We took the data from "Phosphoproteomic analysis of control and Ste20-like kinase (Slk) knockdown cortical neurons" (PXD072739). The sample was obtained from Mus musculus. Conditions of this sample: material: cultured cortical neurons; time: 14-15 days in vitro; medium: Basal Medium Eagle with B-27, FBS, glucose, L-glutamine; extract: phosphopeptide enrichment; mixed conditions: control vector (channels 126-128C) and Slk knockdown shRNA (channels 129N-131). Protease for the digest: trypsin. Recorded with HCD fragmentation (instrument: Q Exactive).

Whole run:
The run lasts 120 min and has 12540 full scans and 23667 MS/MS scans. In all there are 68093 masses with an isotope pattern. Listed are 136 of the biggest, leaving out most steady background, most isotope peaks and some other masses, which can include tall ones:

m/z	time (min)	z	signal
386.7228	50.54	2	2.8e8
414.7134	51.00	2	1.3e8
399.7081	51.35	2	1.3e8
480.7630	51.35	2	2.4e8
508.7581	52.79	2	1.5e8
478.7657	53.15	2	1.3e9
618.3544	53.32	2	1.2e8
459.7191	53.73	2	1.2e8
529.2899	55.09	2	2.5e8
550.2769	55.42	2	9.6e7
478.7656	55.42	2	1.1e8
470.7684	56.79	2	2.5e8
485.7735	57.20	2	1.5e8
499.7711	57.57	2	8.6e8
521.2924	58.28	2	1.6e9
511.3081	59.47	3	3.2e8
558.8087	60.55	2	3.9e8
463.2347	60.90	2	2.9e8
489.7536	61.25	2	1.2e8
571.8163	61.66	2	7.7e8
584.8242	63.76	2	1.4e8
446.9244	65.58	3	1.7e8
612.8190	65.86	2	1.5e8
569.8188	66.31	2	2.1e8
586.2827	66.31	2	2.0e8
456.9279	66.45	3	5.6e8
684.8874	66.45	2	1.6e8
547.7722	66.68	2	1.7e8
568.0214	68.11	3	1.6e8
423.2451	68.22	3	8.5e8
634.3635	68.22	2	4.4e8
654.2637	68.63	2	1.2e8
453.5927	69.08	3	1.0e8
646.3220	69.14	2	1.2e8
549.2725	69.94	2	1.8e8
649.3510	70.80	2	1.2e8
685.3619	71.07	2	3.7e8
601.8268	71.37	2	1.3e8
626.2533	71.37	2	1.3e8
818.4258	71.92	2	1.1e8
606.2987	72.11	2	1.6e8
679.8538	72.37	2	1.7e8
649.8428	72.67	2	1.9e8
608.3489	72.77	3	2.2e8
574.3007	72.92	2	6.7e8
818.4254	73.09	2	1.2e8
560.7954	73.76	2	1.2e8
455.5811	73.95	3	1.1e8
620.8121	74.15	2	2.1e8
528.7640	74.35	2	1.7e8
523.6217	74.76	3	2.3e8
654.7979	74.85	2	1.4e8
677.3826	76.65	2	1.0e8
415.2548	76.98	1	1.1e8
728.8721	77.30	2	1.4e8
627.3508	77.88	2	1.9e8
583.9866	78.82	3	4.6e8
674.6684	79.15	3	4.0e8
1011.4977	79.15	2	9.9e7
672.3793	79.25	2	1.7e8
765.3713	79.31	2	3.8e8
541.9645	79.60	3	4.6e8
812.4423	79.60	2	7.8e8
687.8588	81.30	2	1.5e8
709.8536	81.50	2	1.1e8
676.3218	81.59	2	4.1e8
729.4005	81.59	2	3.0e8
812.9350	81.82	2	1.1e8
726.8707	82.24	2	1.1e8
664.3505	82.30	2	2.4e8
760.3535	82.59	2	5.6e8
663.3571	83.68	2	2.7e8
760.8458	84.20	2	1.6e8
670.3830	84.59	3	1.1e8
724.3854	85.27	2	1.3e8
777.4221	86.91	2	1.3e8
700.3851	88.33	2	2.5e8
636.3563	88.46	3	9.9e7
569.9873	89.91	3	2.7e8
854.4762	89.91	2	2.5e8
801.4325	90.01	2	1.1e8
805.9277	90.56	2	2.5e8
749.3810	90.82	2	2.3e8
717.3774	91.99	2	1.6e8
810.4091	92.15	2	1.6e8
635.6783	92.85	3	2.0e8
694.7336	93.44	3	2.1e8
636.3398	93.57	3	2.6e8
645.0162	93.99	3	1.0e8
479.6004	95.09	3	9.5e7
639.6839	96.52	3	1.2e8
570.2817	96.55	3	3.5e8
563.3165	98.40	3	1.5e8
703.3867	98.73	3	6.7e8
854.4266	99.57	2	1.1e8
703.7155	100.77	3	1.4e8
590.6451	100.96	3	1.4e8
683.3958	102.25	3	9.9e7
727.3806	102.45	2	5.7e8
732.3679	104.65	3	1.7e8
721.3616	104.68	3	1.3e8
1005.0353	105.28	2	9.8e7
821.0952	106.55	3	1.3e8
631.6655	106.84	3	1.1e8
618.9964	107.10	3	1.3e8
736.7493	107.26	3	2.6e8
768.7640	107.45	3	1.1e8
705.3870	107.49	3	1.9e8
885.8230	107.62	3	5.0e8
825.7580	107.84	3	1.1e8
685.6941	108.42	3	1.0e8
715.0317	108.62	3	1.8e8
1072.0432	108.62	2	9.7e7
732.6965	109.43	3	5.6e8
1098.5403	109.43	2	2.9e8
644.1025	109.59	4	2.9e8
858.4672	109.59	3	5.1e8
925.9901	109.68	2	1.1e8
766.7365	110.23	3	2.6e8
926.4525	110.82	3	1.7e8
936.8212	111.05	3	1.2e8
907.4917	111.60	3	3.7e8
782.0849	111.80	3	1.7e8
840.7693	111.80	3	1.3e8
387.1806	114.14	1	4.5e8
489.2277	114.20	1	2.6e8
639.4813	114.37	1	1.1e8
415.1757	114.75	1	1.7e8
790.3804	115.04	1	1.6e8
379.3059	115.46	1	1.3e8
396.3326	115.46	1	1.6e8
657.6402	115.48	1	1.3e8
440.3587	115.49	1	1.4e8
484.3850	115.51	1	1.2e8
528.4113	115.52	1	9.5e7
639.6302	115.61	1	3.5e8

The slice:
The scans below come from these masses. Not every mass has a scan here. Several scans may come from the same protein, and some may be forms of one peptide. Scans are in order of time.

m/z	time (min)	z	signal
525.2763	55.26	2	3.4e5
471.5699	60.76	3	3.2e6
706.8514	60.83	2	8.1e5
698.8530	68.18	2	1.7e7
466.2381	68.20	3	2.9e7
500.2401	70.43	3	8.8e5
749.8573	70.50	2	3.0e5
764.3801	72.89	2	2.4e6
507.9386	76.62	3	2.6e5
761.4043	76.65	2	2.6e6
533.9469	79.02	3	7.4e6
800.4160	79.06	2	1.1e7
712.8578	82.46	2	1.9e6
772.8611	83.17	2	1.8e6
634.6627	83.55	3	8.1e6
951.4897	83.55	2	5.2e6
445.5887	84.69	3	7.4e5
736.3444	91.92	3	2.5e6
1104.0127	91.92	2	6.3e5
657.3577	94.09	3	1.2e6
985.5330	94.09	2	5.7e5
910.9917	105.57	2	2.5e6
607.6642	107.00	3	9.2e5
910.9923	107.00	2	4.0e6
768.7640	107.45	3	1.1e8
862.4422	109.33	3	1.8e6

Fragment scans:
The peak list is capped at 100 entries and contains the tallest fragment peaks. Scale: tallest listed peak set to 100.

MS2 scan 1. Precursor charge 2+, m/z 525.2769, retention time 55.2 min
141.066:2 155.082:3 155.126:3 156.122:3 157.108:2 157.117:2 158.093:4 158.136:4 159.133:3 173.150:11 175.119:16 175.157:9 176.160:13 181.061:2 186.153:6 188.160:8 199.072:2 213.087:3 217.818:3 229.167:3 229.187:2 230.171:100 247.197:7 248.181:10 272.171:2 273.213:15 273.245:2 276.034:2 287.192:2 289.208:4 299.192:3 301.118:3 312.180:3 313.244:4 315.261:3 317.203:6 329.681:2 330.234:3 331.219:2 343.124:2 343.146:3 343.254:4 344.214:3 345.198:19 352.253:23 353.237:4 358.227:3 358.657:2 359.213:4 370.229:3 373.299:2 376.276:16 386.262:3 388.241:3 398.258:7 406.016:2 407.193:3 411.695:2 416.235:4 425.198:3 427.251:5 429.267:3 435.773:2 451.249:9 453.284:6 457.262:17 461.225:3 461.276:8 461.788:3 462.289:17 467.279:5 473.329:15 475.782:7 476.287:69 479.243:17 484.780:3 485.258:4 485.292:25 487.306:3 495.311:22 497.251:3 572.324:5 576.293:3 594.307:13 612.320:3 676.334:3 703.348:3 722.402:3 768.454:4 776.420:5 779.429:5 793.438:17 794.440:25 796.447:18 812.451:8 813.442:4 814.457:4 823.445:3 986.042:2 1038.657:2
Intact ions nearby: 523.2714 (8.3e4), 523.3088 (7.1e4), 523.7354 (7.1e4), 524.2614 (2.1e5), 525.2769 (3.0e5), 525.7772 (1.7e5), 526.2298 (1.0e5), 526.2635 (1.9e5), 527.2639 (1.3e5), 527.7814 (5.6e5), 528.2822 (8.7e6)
Peak assignments: nothing assigned
Likeliest peptide: unassigned

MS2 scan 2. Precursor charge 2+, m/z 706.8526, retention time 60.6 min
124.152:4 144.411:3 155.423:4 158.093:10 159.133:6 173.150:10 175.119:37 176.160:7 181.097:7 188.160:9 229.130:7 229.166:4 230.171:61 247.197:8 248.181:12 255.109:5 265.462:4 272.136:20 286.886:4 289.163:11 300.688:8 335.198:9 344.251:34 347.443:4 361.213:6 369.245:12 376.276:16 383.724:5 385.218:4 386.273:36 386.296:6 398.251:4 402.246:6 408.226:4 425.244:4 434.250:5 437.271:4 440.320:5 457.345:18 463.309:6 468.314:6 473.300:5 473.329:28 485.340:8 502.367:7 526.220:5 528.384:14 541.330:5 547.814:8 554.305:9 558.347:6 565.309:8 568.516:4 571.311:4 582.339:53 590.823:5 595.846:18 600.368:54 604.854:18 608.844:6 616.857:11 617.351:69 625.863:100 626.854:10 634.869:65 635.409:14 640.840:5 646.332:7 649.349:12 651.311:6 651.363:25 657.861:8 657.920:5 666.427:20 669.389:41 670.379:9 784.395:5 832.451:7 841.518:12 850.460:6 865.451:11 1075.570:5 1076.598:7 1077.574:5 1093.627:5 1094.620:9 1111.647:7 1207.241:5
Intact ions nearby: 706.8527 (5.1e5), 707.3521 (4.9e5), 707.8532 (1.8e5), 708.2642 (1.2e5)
Peak assignments: 158.093 is y1-NH3+, 175.119 is y1+, 230.171 is cleaved tag, 272.136 is y2-NH3+, 289.163 is y2+, 335.198 is b4-H3PO4++, 383.724 is b5-H3PO4++, 385.218 is y3-NH3+, 386.273 is b1+, 402.246 is y3+, 457.345 is a2+, 468.314 is b2-NH3+, 485.340 is b2+, 582.339 is y5-CH4SO+, 600.368 is b3+, 646.332 is y5+, 657.861 is p-H3PO4++, 669.389 is b4-H3PO4+
Likeliest peptide: (tmt)-RVDS(ph)PM(ox)LNR (0.99)
From: Serine/threonine-protein kinase BRSK2 (Brsk2, Q69Z98)

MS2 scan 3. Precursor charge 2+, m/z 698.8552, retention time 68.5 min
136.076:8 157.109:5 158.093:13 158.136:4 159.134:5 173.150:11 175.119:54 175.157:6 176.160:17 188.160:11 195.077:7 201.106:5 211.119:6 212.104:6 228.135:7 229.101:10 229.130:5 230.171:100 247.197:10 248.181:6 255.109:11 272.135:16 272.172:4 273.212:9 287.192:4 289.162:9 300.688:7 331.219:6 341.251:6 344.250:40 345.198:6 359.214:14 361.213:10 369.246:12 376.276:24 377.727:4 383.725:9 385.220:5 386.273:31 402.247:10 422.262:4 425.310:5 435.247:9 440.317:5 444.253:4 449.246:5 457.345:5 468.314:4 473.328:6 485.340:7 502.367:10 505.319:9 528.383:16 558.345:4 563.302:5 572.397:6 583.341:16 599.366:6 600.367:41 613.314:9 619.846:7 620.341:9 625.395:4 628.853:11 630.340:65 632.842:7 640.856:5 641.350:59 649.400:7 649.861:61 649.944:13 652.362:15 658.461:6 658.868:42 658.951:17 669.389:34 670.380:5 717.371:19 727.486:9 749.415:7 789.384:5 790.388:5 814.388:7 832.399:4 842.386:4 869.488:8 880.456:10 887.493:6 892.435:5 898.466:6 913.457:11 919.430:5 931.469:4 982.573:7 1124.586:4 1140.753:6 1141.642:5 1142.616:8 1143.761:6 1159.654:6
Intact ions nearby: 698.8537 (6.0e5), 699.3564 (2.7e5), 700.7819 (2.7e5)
Compared with scan 2, this peptide measures about 15.99 Da lighter. The peaks in common include that scan's b1+, b2+, b3+, y1+, y2+ and y3+. Moved by the same mass: scan 2's y5+ to 630.340.
Peak assignments: 157.109 is y1-H2O+, 158.093 is y1-NH3+, 175.119 is y1+, 230.171 is cleaved tag, 272.135 is y2-NH3+, 289.162 is y2+, 383.725 is b5-H3PO4++, 385.220 is y3-NH3+, 386.273 is b1+, 402.247 is y3+, 449.246 is b6-H3PO4++, 457.345 is a2+, 468.314 is b2-NH3+, 485.340 is b2+, 583.341 is b3-NH3+, 600.367 is b3+, 613.314 is y5-NH3+, 630.340 is y5+, 649.861 is p-H3PO4++, 669.389 is b4-H3PO4+, 814.388 is y7-H3PO4+, 913.457 is y8-H3PO4+
Likeliest peptide: (tmt)-RVDS(ph)PMLNR (0.99)
From: Serine/threonine-protein kinase BRSK2 (Brsk2, Q69Z98)

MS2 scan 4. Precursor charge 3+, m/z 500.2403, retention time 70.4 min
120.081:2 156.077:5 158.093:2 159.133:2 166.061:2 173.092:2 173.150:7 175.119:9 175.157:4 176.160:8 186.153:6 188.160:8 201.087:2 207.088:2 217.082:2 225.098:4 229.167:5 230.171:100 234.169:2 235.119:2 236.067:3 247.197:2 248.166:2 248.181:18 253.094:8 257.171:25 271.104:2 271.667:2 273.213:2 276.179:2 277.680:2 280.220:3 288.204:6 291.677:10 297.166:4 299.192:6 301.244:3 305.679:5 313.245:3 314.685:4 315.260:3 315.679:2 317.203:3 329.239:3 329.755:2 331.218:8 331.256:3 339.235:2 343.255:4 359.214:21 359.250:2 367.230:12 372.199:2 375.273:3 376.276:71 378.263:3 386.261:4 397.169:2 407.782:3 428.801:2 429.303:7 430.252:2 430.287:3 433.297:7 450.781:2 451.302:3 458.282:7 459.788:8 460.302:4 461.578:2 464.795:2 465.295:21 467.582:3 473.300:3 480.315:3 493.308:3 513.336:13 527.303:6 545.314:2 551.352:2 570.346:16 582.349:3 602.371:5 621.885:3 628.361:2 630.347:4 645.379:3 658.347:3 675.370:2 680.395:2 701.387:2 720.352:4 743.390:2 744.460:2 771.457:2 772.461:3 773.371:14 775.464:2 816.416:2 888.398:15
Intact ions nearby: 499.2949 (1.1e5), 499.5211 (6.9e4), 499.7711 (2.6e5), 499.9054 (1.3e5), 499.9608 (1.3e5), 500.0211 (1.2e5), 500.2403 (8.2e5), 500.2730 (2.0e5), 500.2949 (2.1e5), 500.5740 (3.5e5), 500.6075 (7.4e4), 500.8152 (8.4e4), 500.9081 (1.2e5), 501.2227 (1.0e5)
Peak assignments: 230.171 is cleaved tag, 257.171 is y2++, 305.679 is y3-H2O++, 314.685 is y3++, 331.218 is a1+, 359.214 is b1+, 359.250 is y1-NH3+, 372.199 is y4++, 376.276 is y1+, 430.287 is a2+, 458.282 is b2+, 467.582 is p-H3PO4+++, 513.336 is y2+, 527.303 is b3-H3PO4+, 628.361 is y3+, 658.347 is b4-H3PO4+, 743.390 is y4+, 773.371 is b5-H3PO4+, 888.398 is b6-H3PO4+
Likeliest peptide: (tmt)-EVS(ph)MDDHK(tmt) (0.99)
From: Sodium/potassium-transporting ATPase subunit alpha-1 (Atp1a1, Q8VDN2)

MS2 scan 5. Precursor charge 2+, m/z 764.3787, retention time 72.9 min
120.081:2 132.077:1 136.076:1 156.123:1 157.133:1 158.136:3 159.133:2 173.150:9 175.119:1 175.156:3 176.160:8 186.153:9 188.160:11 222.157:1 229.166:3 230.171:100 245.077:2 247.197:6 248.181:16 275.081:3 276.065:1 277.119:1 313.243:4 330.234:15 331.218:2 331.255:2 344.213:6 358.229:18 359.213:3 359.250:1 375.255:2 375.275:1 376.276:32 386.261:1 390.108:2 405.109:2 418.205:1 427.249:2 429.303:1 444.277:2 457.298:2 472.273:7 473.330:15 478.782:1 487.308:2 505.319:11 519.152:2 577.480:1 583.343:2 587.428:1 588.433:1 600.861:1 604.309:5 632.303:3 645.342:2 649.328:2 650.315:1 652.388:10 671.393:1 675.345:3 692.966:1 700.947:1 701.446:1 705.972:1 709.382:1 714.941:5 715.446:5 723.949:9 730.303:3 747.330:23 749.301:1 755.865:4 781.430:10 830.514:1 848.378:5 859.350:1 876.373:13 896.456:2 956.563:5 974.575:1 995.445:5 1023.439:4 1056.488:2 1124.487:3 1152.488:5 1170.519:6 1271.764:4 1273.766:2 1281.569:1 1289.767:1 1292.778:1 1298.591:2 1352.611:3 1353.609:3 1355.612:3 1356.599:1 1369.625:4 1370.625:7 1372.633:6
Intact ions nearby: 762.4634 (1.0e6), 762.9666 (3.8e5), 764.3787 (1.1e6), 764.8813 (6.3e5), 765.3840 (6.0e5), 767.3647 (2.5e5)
Peak assignments: 120.081 is imm. F, 230.171 is cleaved tag, 330.234 is a1+, 358.229 is b1+, 359.250 is y1-NH3+, 376.276 is y1+, 390.108 is int. NC(cam)D, 405.109 is int. C(cam)DQ(deam), 444.277 is a2+, 472.273 is b2+, 487.308 is y2-H2O+, 505.319 is y2+, 519.152 is int. NC(cam)DQ(deam), 604.309 is a3+, 632.303 is b3+, 652.388 is y3+, 730.303 is b4-NH3+, 747.330 is b4+, 755.865 is p-NH3++, 781.430 is y4+, 848.378 is a5+, 859.350 is b5-NH3+, 876.373 is b5+, 896.456 is y5+, 995.445 is a6+, 1023.439 is b6+, 1056.488 is y6+, 1124.487 is a7+, 1152.488 is b7+
Likeliest peptide: (tmt)-QNC(cam)DQ(deam)FEK(tmt) (0.99)
From: Albumin (ALB, P02769, Bos taurus), a common contaminant

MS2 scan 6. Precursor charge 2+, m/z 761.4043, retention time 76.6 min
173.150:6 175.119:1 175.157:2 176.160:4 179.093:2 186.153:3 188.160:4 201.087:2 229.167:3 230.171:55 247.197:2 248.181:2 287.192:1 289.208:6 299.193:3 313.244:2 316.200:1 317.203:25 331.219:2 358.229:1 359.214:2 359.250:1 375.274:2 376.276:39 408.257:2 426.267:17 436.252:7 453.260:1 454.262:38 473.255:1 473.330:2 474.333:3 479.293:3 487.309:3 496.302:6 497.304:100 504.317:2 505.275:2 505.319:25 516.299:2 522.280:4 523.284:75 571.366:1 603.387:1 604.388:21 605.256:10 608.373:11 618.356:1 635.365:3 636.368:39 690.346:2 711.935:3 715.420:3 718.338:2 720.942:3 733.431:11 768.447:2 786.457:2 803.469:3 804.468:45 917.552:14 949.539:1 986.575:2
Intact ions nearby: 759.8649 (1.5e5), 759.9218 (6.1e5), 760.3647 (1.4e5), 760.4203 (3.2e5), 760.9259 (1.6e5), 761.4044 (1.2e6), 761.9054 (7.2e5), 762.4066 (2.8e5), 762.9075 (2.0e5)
Peak assignments: 201.087 is int. AE, 230.171 is cleaved tag, 289.208 is a1+, 317.203 is b1+, 359.250 is y1-NH3+, 376.276 is y1+, 426.267 is a2+, 436.252 is b2-H2O+, 454.262 is b2+, 487.309 is y2-H2O+, 505.319 is y2+, 604.388 is y3+, 605.256 is b3+, 690.346 is a4+, 715.420 is y4-H2O+, 718.338 is b4+, 733.431 is y4+, 786.457 is y5-H2O+, 804.468 is y5+, 917.552 is y6+
Likeliest peptide: (tmt)-SHC(triox)IAEVEK(tmt) (0.90)
From: Albumin (ALB, P02769, Bos taurus), a common contaminant

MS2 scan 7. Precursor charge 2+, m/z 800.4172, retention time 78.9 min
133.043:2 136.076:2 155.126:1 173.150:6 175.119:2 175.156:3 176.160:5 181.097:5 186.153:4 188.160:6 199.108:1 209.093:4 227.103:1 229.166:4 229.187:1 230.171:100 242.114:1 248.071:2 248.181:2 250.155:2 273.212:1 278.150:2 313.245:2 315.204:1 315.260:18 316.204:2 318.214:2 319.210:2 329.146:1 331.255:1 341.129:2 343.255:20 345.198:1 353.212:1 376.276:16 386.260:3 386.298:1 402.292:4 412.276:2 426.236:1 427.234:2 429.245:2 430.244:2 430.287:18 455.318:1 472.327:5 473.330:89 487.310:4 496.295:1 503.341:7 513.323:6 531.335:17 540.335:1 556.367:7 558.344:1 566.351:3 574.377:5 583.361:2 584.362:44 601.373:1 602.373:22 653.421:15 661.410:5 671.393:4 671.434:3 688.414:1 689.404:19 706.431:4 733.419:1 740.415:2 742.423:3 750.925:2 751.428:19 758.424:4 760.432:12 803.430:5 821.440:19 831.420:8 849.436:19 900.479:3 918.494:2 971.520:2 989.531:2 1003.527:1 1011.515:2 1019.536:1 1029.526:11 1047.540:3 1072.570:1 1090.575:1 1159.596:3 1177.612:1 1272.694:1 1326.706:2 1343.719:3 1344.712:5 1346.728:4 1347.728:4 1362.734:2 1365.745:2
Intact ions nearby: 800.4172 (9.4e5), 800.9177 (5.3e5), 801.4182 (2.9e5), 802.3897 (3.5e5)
Peak assignments: 133.043 is imm. C(cam), 230.171 is cleaved tag, 248.071 is int. SC(cam), 315.260 is a1+, 343.255 is b1+, 376.276 is y1+, 402.292 is a2+, 412.276 is b2-H2O+, 430.287 is b2+, 455.318 is y2-H2O+, 473.330 is y2+, 503.341 is a3+, 513.323 is b3-H2O+, 531.335 is b3+, 556.367 is y3-H3PO4+, 574.377 is a4+, 584.362 is b4-H2O+, 602.373 is b4+, 653.421 is y4-H3PO4+, 661.410 is a5+, 671.393 is b5-H2O+, 689.404 is b5+, 751.428 is p-H3PO4++, 821.440 is a6+, 831.420 is b6-H2O+, 849.436 is b6+, 900.479 is y6-H3PO4+, 971.520 is y7-H3PO4+, 1029.526 is b8-H3PO4+, 1072.570 is y8-H3PO4+, 1159.596 is y9-H3PO4+
Likeliest peptide: (tmt)-LSTASC(cam)PT(ph)PK(tmt) (0.99)
From: Gephyrin (Gphn, Q8BUV3)

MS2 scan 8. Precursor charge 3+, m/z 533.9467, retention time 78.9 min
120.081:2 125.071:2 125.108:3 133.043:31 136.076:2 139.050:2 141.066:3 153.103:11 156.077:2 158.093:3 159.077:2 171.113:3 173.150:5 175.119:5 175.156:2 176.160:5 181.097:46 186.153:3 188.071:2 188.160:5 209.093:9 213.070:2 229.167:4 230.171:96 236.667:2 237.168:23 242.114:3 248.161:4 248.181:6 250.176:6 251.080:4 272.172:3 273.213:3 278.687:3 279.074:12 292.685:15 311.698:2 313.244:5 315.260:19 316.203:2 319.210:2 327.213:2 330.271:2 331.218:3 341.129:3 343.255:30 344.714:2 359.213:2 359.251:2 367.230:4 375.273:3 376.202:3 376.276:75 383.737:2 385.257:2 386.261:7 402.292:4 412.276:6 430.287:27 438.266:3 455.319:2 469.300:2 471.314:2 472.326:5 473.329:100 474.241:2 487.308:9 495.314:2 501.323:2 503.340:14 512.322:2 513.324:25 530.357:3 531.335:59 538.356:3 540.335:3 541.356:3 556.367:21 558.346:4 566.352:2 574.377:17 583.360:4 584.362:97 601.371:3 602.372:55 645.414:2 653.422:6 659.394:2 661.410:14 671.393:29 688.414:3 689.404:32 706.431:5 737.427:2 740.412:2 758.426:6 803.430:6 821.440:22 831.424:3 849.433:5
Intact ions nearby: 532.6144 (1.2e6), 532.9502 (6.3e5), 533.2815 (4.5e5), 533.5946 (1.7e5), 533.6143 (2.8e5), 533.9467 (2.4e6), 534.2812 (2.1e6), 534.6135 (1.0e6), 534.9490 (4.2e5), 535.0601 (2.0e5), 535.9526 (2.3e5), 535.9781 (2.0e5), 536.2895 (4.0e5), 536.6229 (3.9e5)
The same neutral mass as scan 7, in a different charge state and at about the same time. Recurring here: scan 7's b1+, b2+, b3+, b4+, b5+, b6+, y1+ and y2+.
Peak assignments: 133.043 is imm. C(cam), 141.066 is int. AS-H2O, 159.077 is int. AS, 230.171 is cleaved tag, 237.168 is y2++, 251.080 is int. PT(ph)-CO, 278.687 is y3-H3PO4++, 279.074 is int. PT(ph), 315.260 is a1+, 327.213 is y4-H3PO4++, 343.255 is b1+, 359.251 is y1-NH3+, 376.202 is y4++, 376.276 is y1+, 402.292 is a2+, 412.276 is b2-H2O+, 430.287 is b2+, 455.319 is y2-H2O+, 473.329 is y2+, 503.340 is a3+, 513.324 is b3-H2O+, 531.335 is b3+, 556.367 is y3-H3PO4+, 574.377 is a4+, 584.362 is b4-H2O+, 602.372 is b4+, 653.422 is y4-H3PO4+, 661.410 is a5+, 671.393 is b5-H2O+, 689.404 is b5+, 821.440 is a6+, 831.424 is b6-H2O+, 849.433 is b6+
Likeliest peptide: (tmt)-LSTASC(cam)PT(ph)PK(tmt) (0.99)
From: Gephyrin (Gphn, Q8BUV3)

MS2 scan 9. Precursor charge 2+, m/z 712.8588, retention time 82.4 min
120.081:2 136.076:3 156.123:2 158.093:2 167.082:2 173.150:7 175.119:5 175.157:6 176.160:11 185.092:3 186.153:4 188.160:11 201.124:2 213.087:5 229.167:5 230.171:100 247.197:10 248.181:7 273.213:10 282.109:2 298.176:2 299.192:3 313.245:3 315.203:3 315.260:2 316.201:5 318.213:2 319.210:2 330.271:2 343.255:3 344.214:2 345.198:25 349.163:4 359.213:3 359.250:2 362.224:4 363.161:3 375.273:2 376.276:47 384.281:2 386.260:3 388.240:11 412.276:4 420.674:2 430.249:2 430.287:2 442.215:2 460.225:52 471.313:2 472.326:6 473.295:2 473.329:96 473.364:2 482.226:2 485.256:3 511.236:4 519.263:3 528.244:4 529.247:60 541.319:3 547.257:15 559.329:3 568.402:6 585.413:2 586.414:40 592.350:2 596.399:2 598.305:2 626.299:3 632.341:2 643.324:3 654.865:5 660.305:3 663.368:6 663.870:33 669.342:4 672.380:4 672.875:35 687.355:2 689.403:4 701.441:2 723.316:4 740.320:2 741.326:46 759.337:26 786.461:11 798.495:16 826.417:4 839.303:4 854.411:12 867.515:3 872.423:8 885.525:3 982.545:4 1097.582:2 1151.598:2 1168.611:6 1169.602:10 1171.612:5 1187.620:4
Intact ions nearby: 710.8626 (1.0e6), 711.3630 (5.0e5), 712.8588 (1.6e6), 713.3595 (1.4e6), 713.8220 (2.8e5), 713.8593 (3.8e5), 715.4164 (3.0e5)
Peak assignments: 185.092 is int. PD-CO, 213.087 is int. PD, 230.171 is cleaved tag, 345.198 is b1+, 359.250 is y1-NH3+, 376.276 is y1+, 442.215 is b2-H2O+, 460.225 is b2+, 473.329 is y2+, 529.247 is b3-H3PO4+, 568.402 is y3-H2O+, 586.414 is y3+, 626.299 is b4-H3PO4+, 663.870 is p-H3PO4++, 701.441 is y4+, 741.326 is b5-H3PO4+, 798.495 is y5+, 839.303 is b5+, 854.411 is b6-H3PO4+, 867.515 is y6-H3PO4+, 982.545 is y7-H3PO4+
Likeliest peptide: (tmt)-DDS(ph)PDLPK(tmt) (0.99)
From: Albumin (ALB, P02769, Bos taurus), a common contaminant

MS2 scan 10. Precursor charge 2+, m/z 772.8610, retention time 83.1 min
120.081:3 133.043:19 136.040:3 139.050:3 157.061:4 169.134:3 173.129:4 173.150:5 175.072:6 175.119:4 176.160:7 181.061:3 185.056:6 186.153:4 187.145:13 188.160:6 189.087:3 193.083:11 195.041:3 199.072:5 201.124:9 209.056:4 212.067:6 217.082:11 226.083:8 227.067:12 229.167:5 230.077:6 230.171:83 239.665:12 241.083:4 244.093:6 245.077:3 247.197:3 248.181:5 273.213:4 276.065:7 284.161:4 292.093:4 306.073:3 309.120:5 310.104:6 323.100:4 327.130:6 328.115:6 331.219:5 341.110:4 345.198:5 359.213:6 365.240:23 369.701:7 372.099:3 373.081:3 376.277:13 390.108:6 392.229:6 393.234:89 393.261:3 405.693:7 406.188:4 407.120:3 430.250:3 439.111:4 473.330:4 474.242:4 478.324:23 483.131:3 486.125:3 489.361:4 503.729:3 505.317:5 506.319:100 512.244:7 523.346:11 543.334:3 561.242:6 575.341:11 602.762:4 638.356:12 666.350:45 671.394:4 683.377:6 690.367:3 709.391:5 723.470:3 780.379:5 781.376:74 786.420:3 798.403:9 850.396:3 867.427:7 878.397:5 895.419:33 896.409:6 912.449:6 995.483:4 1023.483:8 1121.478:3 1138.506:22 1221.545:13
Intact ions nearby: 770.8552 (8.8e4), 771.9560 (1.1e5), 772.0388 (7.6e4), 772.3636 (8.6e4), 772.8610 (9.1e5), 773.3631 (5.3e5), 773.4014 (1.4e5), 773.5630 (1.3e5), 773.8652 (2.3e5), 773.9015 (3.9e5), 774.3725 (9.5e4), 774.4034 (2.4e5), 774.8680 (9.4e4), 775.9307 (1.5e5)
Peak assignments: 133.043 is imm. C(cam), 173.129 is int. IS-CO, 175.072 is y2-H2O+, 189.087 is int. DT-CO, 193.083 is y2+, 199.072 is int. DT-H2O, 201.124 is int. IS, 217.082 is int. DT, 230.077 is int. DN, 230.171 is cleaved tag, 244.093 is int. QD, 276.065 is int. C(cam)D, 365.240 is a1+, 390.108 is int. C(cam)DN, 393.234 is b1+, 478.324 is a2+, 506.319 is b2+, 638.356 is a3+, 666.350 is b3+, 781.376 is b4+, 867.427 is a5+, 878.397 is b5-NH3+, 895.419 is b5+, 995.483 is a6+, 1023.483 is b6+, 1121.478 is b7-NH3+, 1138.506 is b7+, 1221.545 is b8-H2O+
Likeliest peptide: (tmt)-YIC(cam)DNQDTISS (0.99)
From: Albumin (ALB, P02769, Bos taurus), a common contaminant

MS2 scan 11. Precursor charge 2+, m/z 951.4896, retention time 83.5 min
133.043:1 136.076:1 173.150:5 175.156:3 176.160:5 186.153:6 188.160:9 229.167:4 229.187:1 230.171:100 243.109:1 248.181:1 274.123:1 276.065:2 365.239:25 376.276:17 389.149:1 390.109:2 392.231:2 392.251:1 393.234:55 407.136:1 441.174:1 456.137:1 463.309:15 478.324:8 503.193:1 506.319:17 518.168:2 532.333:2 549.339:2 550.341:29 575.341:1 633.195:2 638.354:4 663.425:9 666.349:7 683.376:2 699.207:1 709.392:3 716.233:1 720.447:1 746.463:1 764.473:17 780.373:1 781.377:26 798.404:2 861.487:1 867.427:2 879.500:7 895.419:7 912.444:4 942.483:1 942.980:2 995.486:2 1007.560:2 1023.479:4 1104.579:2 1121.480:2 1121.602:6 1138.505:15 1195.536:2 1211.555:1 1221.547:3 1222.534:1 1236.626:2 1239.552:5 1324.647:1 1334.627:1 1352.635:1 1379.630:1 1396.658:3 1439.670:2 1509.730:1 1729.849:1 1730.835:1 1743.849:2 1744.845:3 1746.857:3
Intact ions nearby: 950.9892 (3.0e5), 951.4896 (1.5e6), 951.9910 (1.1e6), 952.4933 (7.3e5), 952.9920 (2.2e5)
Relative to scan 10, this peptide measures about 357.26 Da heavier. Shared peaks include that scan's b1+, b2+, b3+, b4+, b5+, b6+ and b7+. Moved by the same mass: that scan's y2+ to 550.341 (y3+ here).
Peak assignments: 133.043 is imm. C(cam), 136.076 is imm. Y, 230.171 is cleaved tag, 243.109 is int. NQ, 274.123 is int. IC(cam), 276.065 is int. C(cam)D, 365.239 is a1+, 376.276 is y1+, 389.149 is int. IC(cam)D, 390.109 is int. C(cam)DN, 393.234 is b1+, 463.309 is y2+, 478.324 is a2+, 503.193 is int. IC(cam)DN, 506.319 is b2+, 518.168 is int. C(cam)DNQ, 532.333 is y3-H2O+, 550.341 is y3+, 638.354 is a3+, 663.425 is y4+, 666.349 is b3+, 746.463 is y5-H2O+, 764.473 is y5+, 781.377 is b4+, 861.487 is y6-H2O+, 867.427 is a5+, 879.500 is y6+, 895.419 is b5+, 942.483 is p-H2O++, 942.980 is p-NH3++, 995.486 is a6+, 1007.560 is y7+, 1023.479 is b6+, 1104.579 is y8-NH3+, 1121.480 is b7-NH3+, 1121.602 is y8+, 1138.505 is b7+, 1211.555 is a8+, 1221.547 is b8-H2O+, 1222.534 is b8-NH3+, 1236.626 is y9+, 1239.552 is b8+, 1324.647 is a9+, 1334.627 is b9-H2O+, 1352.635 is b9+, 1379.630 is y10-NH3+, 1396.658 is y10+, 1439.670 is b10+
Likeliest peptide: (tmt)-YIC(cam)DNQDTISSK(tmt) (0.99)
From: Albumin (ALB, P02769, Bos taurus), a common contaminant

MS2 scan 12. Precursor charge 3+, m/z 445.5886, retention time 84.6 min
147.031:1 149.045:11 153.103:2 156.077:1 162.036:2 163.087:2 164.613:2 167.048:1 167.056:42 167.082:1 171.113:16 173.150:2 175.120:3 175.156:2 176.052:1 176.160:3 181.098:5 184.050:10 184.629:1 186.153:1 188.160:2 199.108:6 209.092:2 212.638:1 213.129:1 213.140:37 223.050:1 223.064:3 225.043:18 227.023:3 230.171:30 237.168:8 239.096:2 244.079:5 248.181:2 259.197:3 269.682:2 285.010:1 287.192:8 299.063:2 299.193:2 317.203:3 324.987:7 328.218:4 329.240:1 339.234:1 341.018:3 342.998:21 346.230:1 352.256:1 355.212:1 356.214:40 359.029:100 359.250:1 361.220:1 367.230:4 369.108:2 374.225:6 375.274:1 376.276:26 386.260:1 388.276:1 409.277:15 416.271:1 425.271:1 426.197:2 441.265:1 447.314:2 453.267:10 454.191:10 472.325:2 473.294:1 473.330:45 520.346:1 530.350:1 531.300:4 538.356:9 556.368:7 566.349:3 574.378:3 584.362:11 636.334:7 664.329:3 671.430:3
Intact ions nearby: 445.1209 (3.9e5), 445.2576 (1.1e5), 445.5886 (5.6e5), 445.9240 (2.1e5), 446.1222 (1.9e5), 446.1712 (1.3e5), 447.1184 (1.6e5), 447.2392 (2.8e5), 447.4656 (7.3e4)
Peak assignments: 230.171 is cleaved tag, 237.168 is y2++, 259.197 is a1+, 287.192 is b1+, 356.214 is b2-H3PO4+, 359.250 is y1-NH3+, 376.276 is y1+, 426.197 is a2+, 453.267 is b3-H3PO4+, 454.191 is b2+, 473.330 is y2+, 556.368 is y3-H2O+, 566.349 is b4-H3PO4+, 574.378 is y3+, 636.334 is a4+, 664.329 is b4+, 671.430 is y4+
Likeliest peptide: (tmt)-GS(ph)PLPTPK(tmt) (0.95)
From: Serine/threonine-protein kinase BRSK2 (Brsk2, Q69Z98)

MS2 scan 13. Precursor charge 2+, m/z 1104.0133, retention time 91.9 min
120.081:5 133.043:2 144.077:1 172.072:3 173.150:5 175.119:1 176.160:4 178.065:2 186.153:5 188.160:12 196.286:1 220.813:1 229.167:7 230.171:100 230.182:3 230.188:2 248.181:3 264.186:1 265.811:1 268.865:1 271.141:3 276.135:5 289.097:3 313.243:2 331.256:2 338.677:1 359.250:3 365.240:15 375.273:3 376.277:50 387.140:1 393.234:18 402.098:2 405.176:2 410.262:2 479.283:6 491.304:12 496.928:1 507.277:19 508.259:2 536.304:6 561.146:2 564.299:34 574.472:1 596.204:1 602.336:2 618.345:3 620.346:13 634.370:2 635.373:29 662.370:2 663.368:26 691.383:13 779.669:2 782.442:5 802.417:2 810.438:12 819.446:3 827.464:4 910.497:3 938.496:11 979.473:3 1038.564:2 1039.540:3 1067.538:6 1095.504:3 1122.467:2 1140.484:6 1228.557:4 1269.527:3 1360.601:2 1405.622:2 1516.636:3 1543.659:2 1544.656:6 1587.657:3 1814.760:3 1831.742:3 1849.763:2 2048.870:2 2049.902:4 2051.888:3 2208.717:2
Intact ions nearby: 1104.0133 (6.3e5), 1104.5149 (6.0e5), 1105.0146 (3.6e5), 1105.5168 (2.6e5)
Peak assignments: 120.081 is imm. F, 133.043 is imm. C(cam), 144.077 is int. NG-CO, 172.072 is int. NG, 230.171 is cleaved tag, 271.141 is int. NGV, 276.135 is int. FQ, 359.250 is y1-NH3+, 365.240 is a1+, 376.277 is y1+, 393.234 is b1+, 405.176 is int. FQE, 479.283 is a2+, 491.304 is y2+, 507.277 is b2+, 536.304 is a3+, 564.299 is b3+, 602.336 is y3-H2O+, 620.346 is y3+, 635.373 is a4+, 663.368 is b4+, 691.383 is y4+, 782.442 is a5+, 802.417 is y5-H2O+, 810.438 is b5+, 910.497 is a6+, 938.496 is b6+, 1039.540 is a7+, 1067.538 is b7+, 1095.504 is p-NH3++, 1122.467 is y7-H2O+, 1140.484 is y7+, 1269.527 is y8+, 1516.636 is b10+, 1544.656 is y10+, 1831.742 is b13+
Likeliest peptide: (tmt)-YNGVFQEC(cam)C(cam)Q(deam)AEDK(tmt) (0.95)
From: Albumin (ALB, P02769, Bos taurus), a common contaminant

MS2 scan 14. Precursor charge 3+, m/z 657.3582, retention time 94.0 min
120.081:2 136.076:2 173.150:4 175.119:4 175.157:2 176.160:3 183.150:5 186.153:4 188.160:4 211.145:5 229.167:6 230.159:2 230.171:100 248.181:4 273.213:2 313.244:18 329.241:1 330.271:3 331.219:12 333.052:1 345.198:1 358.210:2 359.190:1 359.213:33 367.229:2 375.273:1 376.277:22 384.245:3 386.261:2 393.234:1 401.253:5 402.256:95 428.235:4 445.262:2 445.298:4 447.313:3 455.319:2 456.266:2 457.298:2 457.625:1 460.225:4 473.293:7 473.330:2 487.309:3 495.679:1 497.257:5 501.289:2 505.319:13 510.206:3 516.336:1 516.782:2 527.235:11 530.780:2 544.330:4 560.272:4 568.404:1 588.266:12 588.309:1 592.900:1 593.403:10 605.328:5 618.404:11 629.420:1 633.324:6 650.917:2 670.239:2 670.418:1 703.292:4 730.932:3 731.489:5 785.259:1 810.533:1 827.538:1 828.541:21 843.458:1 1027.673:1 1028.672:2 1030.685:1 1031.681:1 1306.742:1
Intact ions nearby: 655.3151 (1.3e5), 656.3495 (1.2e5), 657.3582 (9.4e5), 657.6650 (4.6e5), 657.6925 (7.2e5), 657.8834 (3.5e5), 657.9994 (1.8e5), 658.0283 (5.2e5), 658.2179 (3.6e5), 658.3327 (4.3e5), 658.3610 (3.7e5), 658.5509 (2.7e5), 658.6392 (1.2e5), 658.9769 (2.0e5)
Peak assignments: 230.171 is cleaved tag, 331.219 is a1+, 359.213 is b1+, 376.277 is y1+, 487.309 is y2-H2O+, 505.319 is y2+, 510.206 is b2+, 568.404 is int. K(tmt)PL, 593.403 is y6++, 618.404 is y3+, 633.324 is int. C(cam)DK(tmt), 650.917 is y7++, 670.239 is b3+, 730.932 is y8++, 731.489 is y4+, 785.259 is b4+, 810.533 is y5-H2O+, 828.541 is y5+
Likeliest peptide: (tmt)-EC(triox)C(cam)DK(tmt)PLLEK(tmt) (0.90)
From: Albumin (ALB, P02769, Bos taurus), a common contaminant

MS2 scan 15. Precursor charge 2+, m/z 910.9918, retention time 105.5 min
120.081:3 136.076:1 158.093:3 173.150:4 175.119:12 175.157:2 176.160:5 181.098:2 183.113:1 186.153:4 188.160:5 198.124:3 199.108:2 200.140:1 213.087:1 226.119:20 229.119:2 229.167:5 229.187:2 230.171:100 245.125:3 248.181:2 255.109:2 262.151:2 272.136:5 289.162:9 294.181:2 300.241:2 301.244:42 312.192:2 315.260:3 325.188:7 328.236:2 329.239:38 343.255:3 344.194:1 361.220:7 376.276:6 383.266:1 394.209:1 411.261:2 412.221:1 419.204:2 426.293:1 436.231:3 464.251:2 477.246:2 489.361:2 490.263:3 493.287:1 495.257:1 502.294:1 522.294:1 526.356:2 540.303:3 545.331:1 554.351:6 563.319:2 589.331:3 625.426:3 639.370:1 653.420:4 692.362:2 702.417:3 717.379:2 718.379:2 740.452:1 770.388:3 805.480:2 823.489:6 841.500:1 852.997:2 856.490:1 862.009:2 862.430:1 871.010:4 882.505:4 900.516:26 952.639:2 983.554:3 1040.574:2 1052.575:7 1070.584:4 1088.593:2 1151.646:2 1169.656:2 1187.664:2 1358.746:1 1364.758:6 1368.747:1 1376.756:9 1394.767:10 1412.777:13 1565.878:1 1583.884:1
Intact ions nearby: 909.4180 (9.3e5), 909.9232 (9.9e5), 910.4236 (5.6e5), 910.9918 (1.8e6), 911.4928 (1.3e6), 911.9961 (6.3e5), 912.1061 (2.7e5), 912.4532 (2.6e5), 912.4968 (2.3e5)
Peak assignments: 158.093 is y1-NH3+, 175.119 is y1+, 230.171 is cleaved tag, 245.125 is y2-NH3+, 262.151 is y2+, 294.181 is int. PTL-H2O, 301.244 is a1+, 312.192 is int. PTL, 325.188 is int. PQV, 329.239 is b1+, 344.194 is y3-NH3+, 361.220 is y3+, 411.261 is int. PTLV, 412.221 is int. PQVS, 426.293 is b2+, 490.263 is y4+, 526.356 is a3+, 540.303 is int. PTLVE, 554.351 is b3+, 589.331 is y5+, 625.426 is a4+, 639.370 is int. PTLVEV, 653.420 is b4+, 702.417 is y6+, 740.452 is b5+, 823.489 is b6-H3PO4+, 862.009 is p-H3PO4++, 882.505 is y8-H2O+, 900.516 is y8+, 983.554 is y9-H3PO4+, 1070.584 is y10-H3PO4+, 1169.656 is y11-H3PO4+, 1394.767 is y13-H3PO4+
Likeliest peptide: (tmt)-VPQVST(ph)PTLVEVSR (0.95)
From: Albumin (ALB, P02769, Bos taurus), a common contaminant

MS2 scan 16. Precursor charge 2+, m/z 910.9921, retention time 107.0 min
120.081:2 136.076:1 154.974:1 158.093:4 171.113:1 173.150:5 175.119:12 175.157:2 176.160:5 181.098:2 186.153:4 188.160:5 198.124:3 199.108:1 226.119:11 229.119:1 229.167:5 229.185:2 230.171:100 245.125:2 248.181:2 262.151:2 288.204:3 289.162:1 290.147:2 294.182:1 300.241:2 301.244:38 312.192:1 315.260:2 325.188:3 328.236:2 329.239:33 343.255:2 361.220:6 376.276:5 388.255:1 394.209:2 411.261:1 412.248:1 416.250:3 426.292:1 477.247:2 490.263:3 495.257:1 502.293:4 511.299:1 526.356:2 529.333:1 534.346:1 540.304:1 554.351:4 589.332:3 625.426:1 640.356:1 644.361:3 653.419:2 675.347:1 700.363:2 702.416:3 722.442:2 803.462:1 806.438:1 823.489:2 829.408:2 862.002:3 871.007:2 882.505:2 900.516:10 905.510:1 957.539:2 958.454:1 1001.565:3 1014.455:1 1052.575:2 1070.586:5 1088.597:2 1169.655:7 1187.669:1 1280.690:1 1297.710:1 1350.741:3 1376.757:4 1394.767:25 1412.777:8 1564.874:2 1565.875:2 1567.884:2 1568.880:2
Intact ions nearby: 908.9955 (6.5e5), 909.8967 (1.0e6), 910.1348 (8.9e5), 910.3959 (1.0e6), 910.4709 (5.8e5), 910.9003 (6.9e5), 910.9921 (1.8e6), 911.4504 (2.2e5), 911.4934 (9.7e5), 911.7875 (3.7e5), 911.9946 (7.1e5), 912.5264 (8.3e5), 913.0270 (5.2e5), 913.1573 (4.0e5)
The same precursor as scan 15. A modification may sit on another residue here, which would move the fragments between the two sites. The peaks in common include scan 15's b4+, y1+, y2+, y3+, y4+, y5+, y6+ and y8+.
Peak assignments: 158.093 is y1-NH3+, 171.113 is int. TP-CO, 175.119 is y1+, 181.098 is int. TP-H2O, 198.124 is int. PQ-CO, 199.108 is int. TP, 226.119 is int. PQ, 229.119 is int. VE, 230.171 is cleaved tag, 245.125 is y2-NH3+, 262.151 is y2+, 294.182 is int. PTL-H2O, 301.244 is a1+, 312.192 is int. PTL, 325.188 is int. PQV, 329.239 is b1+, 361.220 is y3+, 411.261 is int. PTLV, 426.292 is b2+, 490.263 is y4+, 526.356 is a3+, 540.304 is int. PTLVE, 554.351 is b3+, 589.332 is y5+, 625.426 is a4+, 653.419 is b4+, 702.416 is y6+, 722.442 is b5-H3PO4+, 803.462 is y7+, 823.489 is b6-H3PO4+, 862.002 is p-H3PO4++, 882.505 is y8-H2O+, 900.516 is y8+, 1001.565 is y9+, 1070.586 is y10-H3PO4+, 1169.655 is y11-H3PO4+, 1297.710 is y12-H3PO4+, 1394.767 is y13-H3PO4+
Likeliest peptide: (tmt)-VPQVS(ph)TPTLVEVSR (0.95); else (tmt)-VPQVST(ph)PTLVEVSR (0.05)
The site of the modification is ambiguous.
From: Albumin (ALB, P02769, Bos taurus), a common contaminant

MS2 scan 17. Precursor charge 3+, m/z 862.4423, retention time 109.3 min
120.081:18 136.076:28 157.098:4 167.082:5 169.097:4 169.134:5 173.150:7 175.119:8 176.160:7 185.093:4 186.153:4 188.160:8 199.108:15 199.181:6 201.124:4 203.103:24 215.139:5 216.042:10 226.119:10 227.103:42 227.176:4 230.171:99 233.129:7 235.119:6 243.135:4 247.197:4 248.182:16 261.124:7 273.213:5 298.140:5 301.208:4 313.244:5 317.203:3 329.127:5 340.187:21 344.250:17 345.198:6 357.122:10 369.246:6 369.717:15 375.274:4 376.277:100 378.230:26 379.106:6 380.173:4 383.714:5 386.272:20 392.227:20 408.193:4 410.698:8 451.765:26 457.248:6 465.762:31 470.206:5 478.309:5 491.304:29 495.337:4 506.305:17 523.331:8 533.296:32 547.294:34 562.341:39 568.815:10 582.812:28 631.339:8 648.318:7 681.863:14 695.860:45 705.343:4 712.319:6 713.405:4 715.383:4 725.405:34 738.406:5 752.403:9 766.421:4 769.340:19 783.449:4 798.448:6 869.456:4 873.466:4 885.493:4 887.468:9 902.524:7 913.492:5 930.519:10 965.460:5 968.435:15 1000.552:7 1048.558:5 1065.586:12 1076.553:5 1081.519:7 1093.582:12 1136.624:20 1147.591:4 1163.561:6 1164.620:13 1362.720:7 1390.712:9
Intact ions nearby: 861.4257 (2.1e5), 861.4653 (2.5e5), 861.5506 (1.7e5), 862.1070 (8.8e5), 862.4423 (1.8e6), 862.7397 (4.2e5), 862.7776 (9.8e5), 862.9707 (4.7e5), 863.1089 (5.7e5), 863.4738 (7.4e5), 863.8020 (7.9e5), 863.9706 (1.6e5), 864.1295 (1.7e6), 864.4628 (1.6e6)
Peak assignments: 120.081 is imm. F, 136.076 is imm. Y, 169.097 is int. AP, 199.108 is int. PE-CO, 199.181 is int. LL-CO, 215.139 is int. EL-CO, 216.042 is imm. Y(ph), 227.103 is int. PE, 227.176 is int. LL, 230.171 is cleaved tag, 233.129 is int. PY-CO, 235.119 is int. HP, 243.135 is int. EL, 261.124 is int. PY, 298.140 is int. APE, 329.127 is int. LY(ph)-CO, 340.187 is int. PEL, 357.122 is int. LY(ph), 376.277 is y1+, 383.714 is b4-NH3++, 386.272 is b1+, 392.227 is b4++, 408.193 is int. PYF, 457.248 is b5-NH3++, 465.762 is b5++, 470.206 is int. LLY(ph), 491.304 is y2+, 495.337 is a2+, 506.305 is b2-NH3+, 523.331 is b2+, 547.294 is b6++, 562.341 is y3+, 582.812 is b7++, 631.339 is b8++, 695.860 is b9++, 725.405 is y4+, 752.403 is b10++, 766.421 is b4-NH3+, 783.449 is b4+, 902.524 is a5+, 913.492 is b5-NH3+, 930.519 is b5+, 968.435 is y5+, 1065.586 is a6+, 1076.553 is b6-NH3+, 1081.519 is y6+, 1093.582 is b6+, 1136.624 is a7+, 1147.591 is b7-NH3+, 1164.620 is b7+, 1362.720 is a9+, 1390.712 is b9+
Likeliest peptide: (tmt)-RHPYFYAPELLY(ph)YAN(deam)K(tmt) with an M+1 precursor (0.85)
From: Albumin (ALB, P02769, Bos taurus), a common contaminant

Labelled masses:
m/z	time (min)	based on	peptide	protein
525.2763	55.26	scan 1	unknown	-
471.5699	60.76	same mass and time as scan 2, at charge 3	(tmt)-RVDS(ph)PM(ox)LNR	Brsk2
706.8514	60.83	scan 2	(tmt)-RVDS(ph)PM(ox)LNR	Brsk2
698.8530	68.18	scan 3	(tmt)-RVDS(ph)PMLNR	Brsk2
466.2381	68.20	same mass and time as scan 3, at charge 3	(tmt)-RVDS(ph)PMLNR	Brsk2
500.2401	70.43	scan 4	(tmt)-EVS(ph)MDDHK(tmt)	Atp1a1
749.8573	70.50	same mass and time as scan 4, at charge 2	(tmt)-EVS(ph)MDDHK(tmt)	Atp1a1
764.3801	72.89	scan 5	(tmt)-QNC(cam)DQ(deam)FEK(tmt)	ALB of Bos taurus, a contaminant
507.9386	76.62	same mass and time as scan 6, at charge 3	(tmt)-SHC(triox)IAEVEK(tmt)	ALB of Bos taurus, a contaminant
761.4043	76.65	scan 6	(tmt)-SHC(triox)IAEVEK(tmt)	ALB of Bos taurus, a contaminant
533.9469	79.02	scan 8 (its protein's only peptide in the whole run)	(tmt)-LSTASC(cam)PT(ph)PK(tmt)	Gphn (rests on one peptide)
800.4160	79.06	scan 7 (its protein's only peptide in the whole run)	(tmt)-LSTASC(cam)PT(ph)PK(tmt)	Gphn (rests on one peptide)
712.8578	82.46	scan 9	(tmt)-DDS(ph)PDLPK(tmt)	ALB of Bos taurus, a contaminant
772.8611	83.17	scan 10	(tmt)-YIC(cam)DNQDTISS	ALB of Bos taurus, a contaminant
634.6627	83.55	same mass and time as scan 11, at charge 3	(tmt)-YIC(cam)DNQDTISSK(tmt)	ALB of Bos taurus, a contaminant
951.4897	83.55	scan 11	(tmt)-YIC(cam)DNQDTISSK(tmt)	ALB of Bos taurus, a contaminant
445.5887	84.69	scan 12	(tmt)-GS(ph)PLPTPK(tmt)	Brsk2
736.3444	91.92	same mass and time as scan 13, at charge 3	(tmt)-YNGVFQEC(cam)C(cam)Q(deam)AEDK(tmt)	ALB of Bos taurus, a contaminant
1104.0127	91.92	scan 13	(tmt)-YNGVFQEC(cam)C(cam)Q(deam)AEDK(tmt)	ALB of Bos taurus, a contaminant
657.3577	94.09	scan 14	(tmt)-EC(triox)C(cam)DK(tmt)PLLEK(tmt)	ALB of Bos taurus, a contaminant
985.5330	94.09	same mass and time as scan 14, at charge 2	(tmt)-EC(triox)C(cam)DK(tmt)PLLEK(tmt)	ALB of Bos taurus, a contaminant
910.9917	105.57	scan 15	(tmt)-VPQVST(ph)PTLVEVSR	ALB of Bos taurus, a contaminant
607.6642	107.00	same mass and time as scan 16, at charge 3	(tmt)-VPQVS(ph)TPTLVEVSR (site uncertain)	ALB of Bos taurus, a contaminant
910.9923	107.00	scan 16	(tmt)-VPQVS(ph)TPTLVEVSR (site uncertain)	ALB of Bos taurus, a contaminant
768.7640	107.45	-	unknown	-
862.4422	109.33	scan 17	(tmt)-RHPYFYAPELLY(ph)YAN(deam)K(tmt) with an M+1 precursor	ALB of Bos taurus, a contaminant

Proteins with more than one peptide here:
- Scans 2, 3 and 12: 2 peptides of Serine/threonine-protein kinase BRSK2 (Brsk2, Q69Z98). These scans cover residues 365-373 and 439-446 of its 735 residues.
- Scans 5, 6, 9, 10, 11, 13, 14, 15, 16 and 17: 9 peptides of Albumin (ALB, P02769, Bos taurus), a common contaminant. These scans cover residues 131-138, 168-197, 286-297, 300-318, 413-420 and 438-451 of its 607 residues.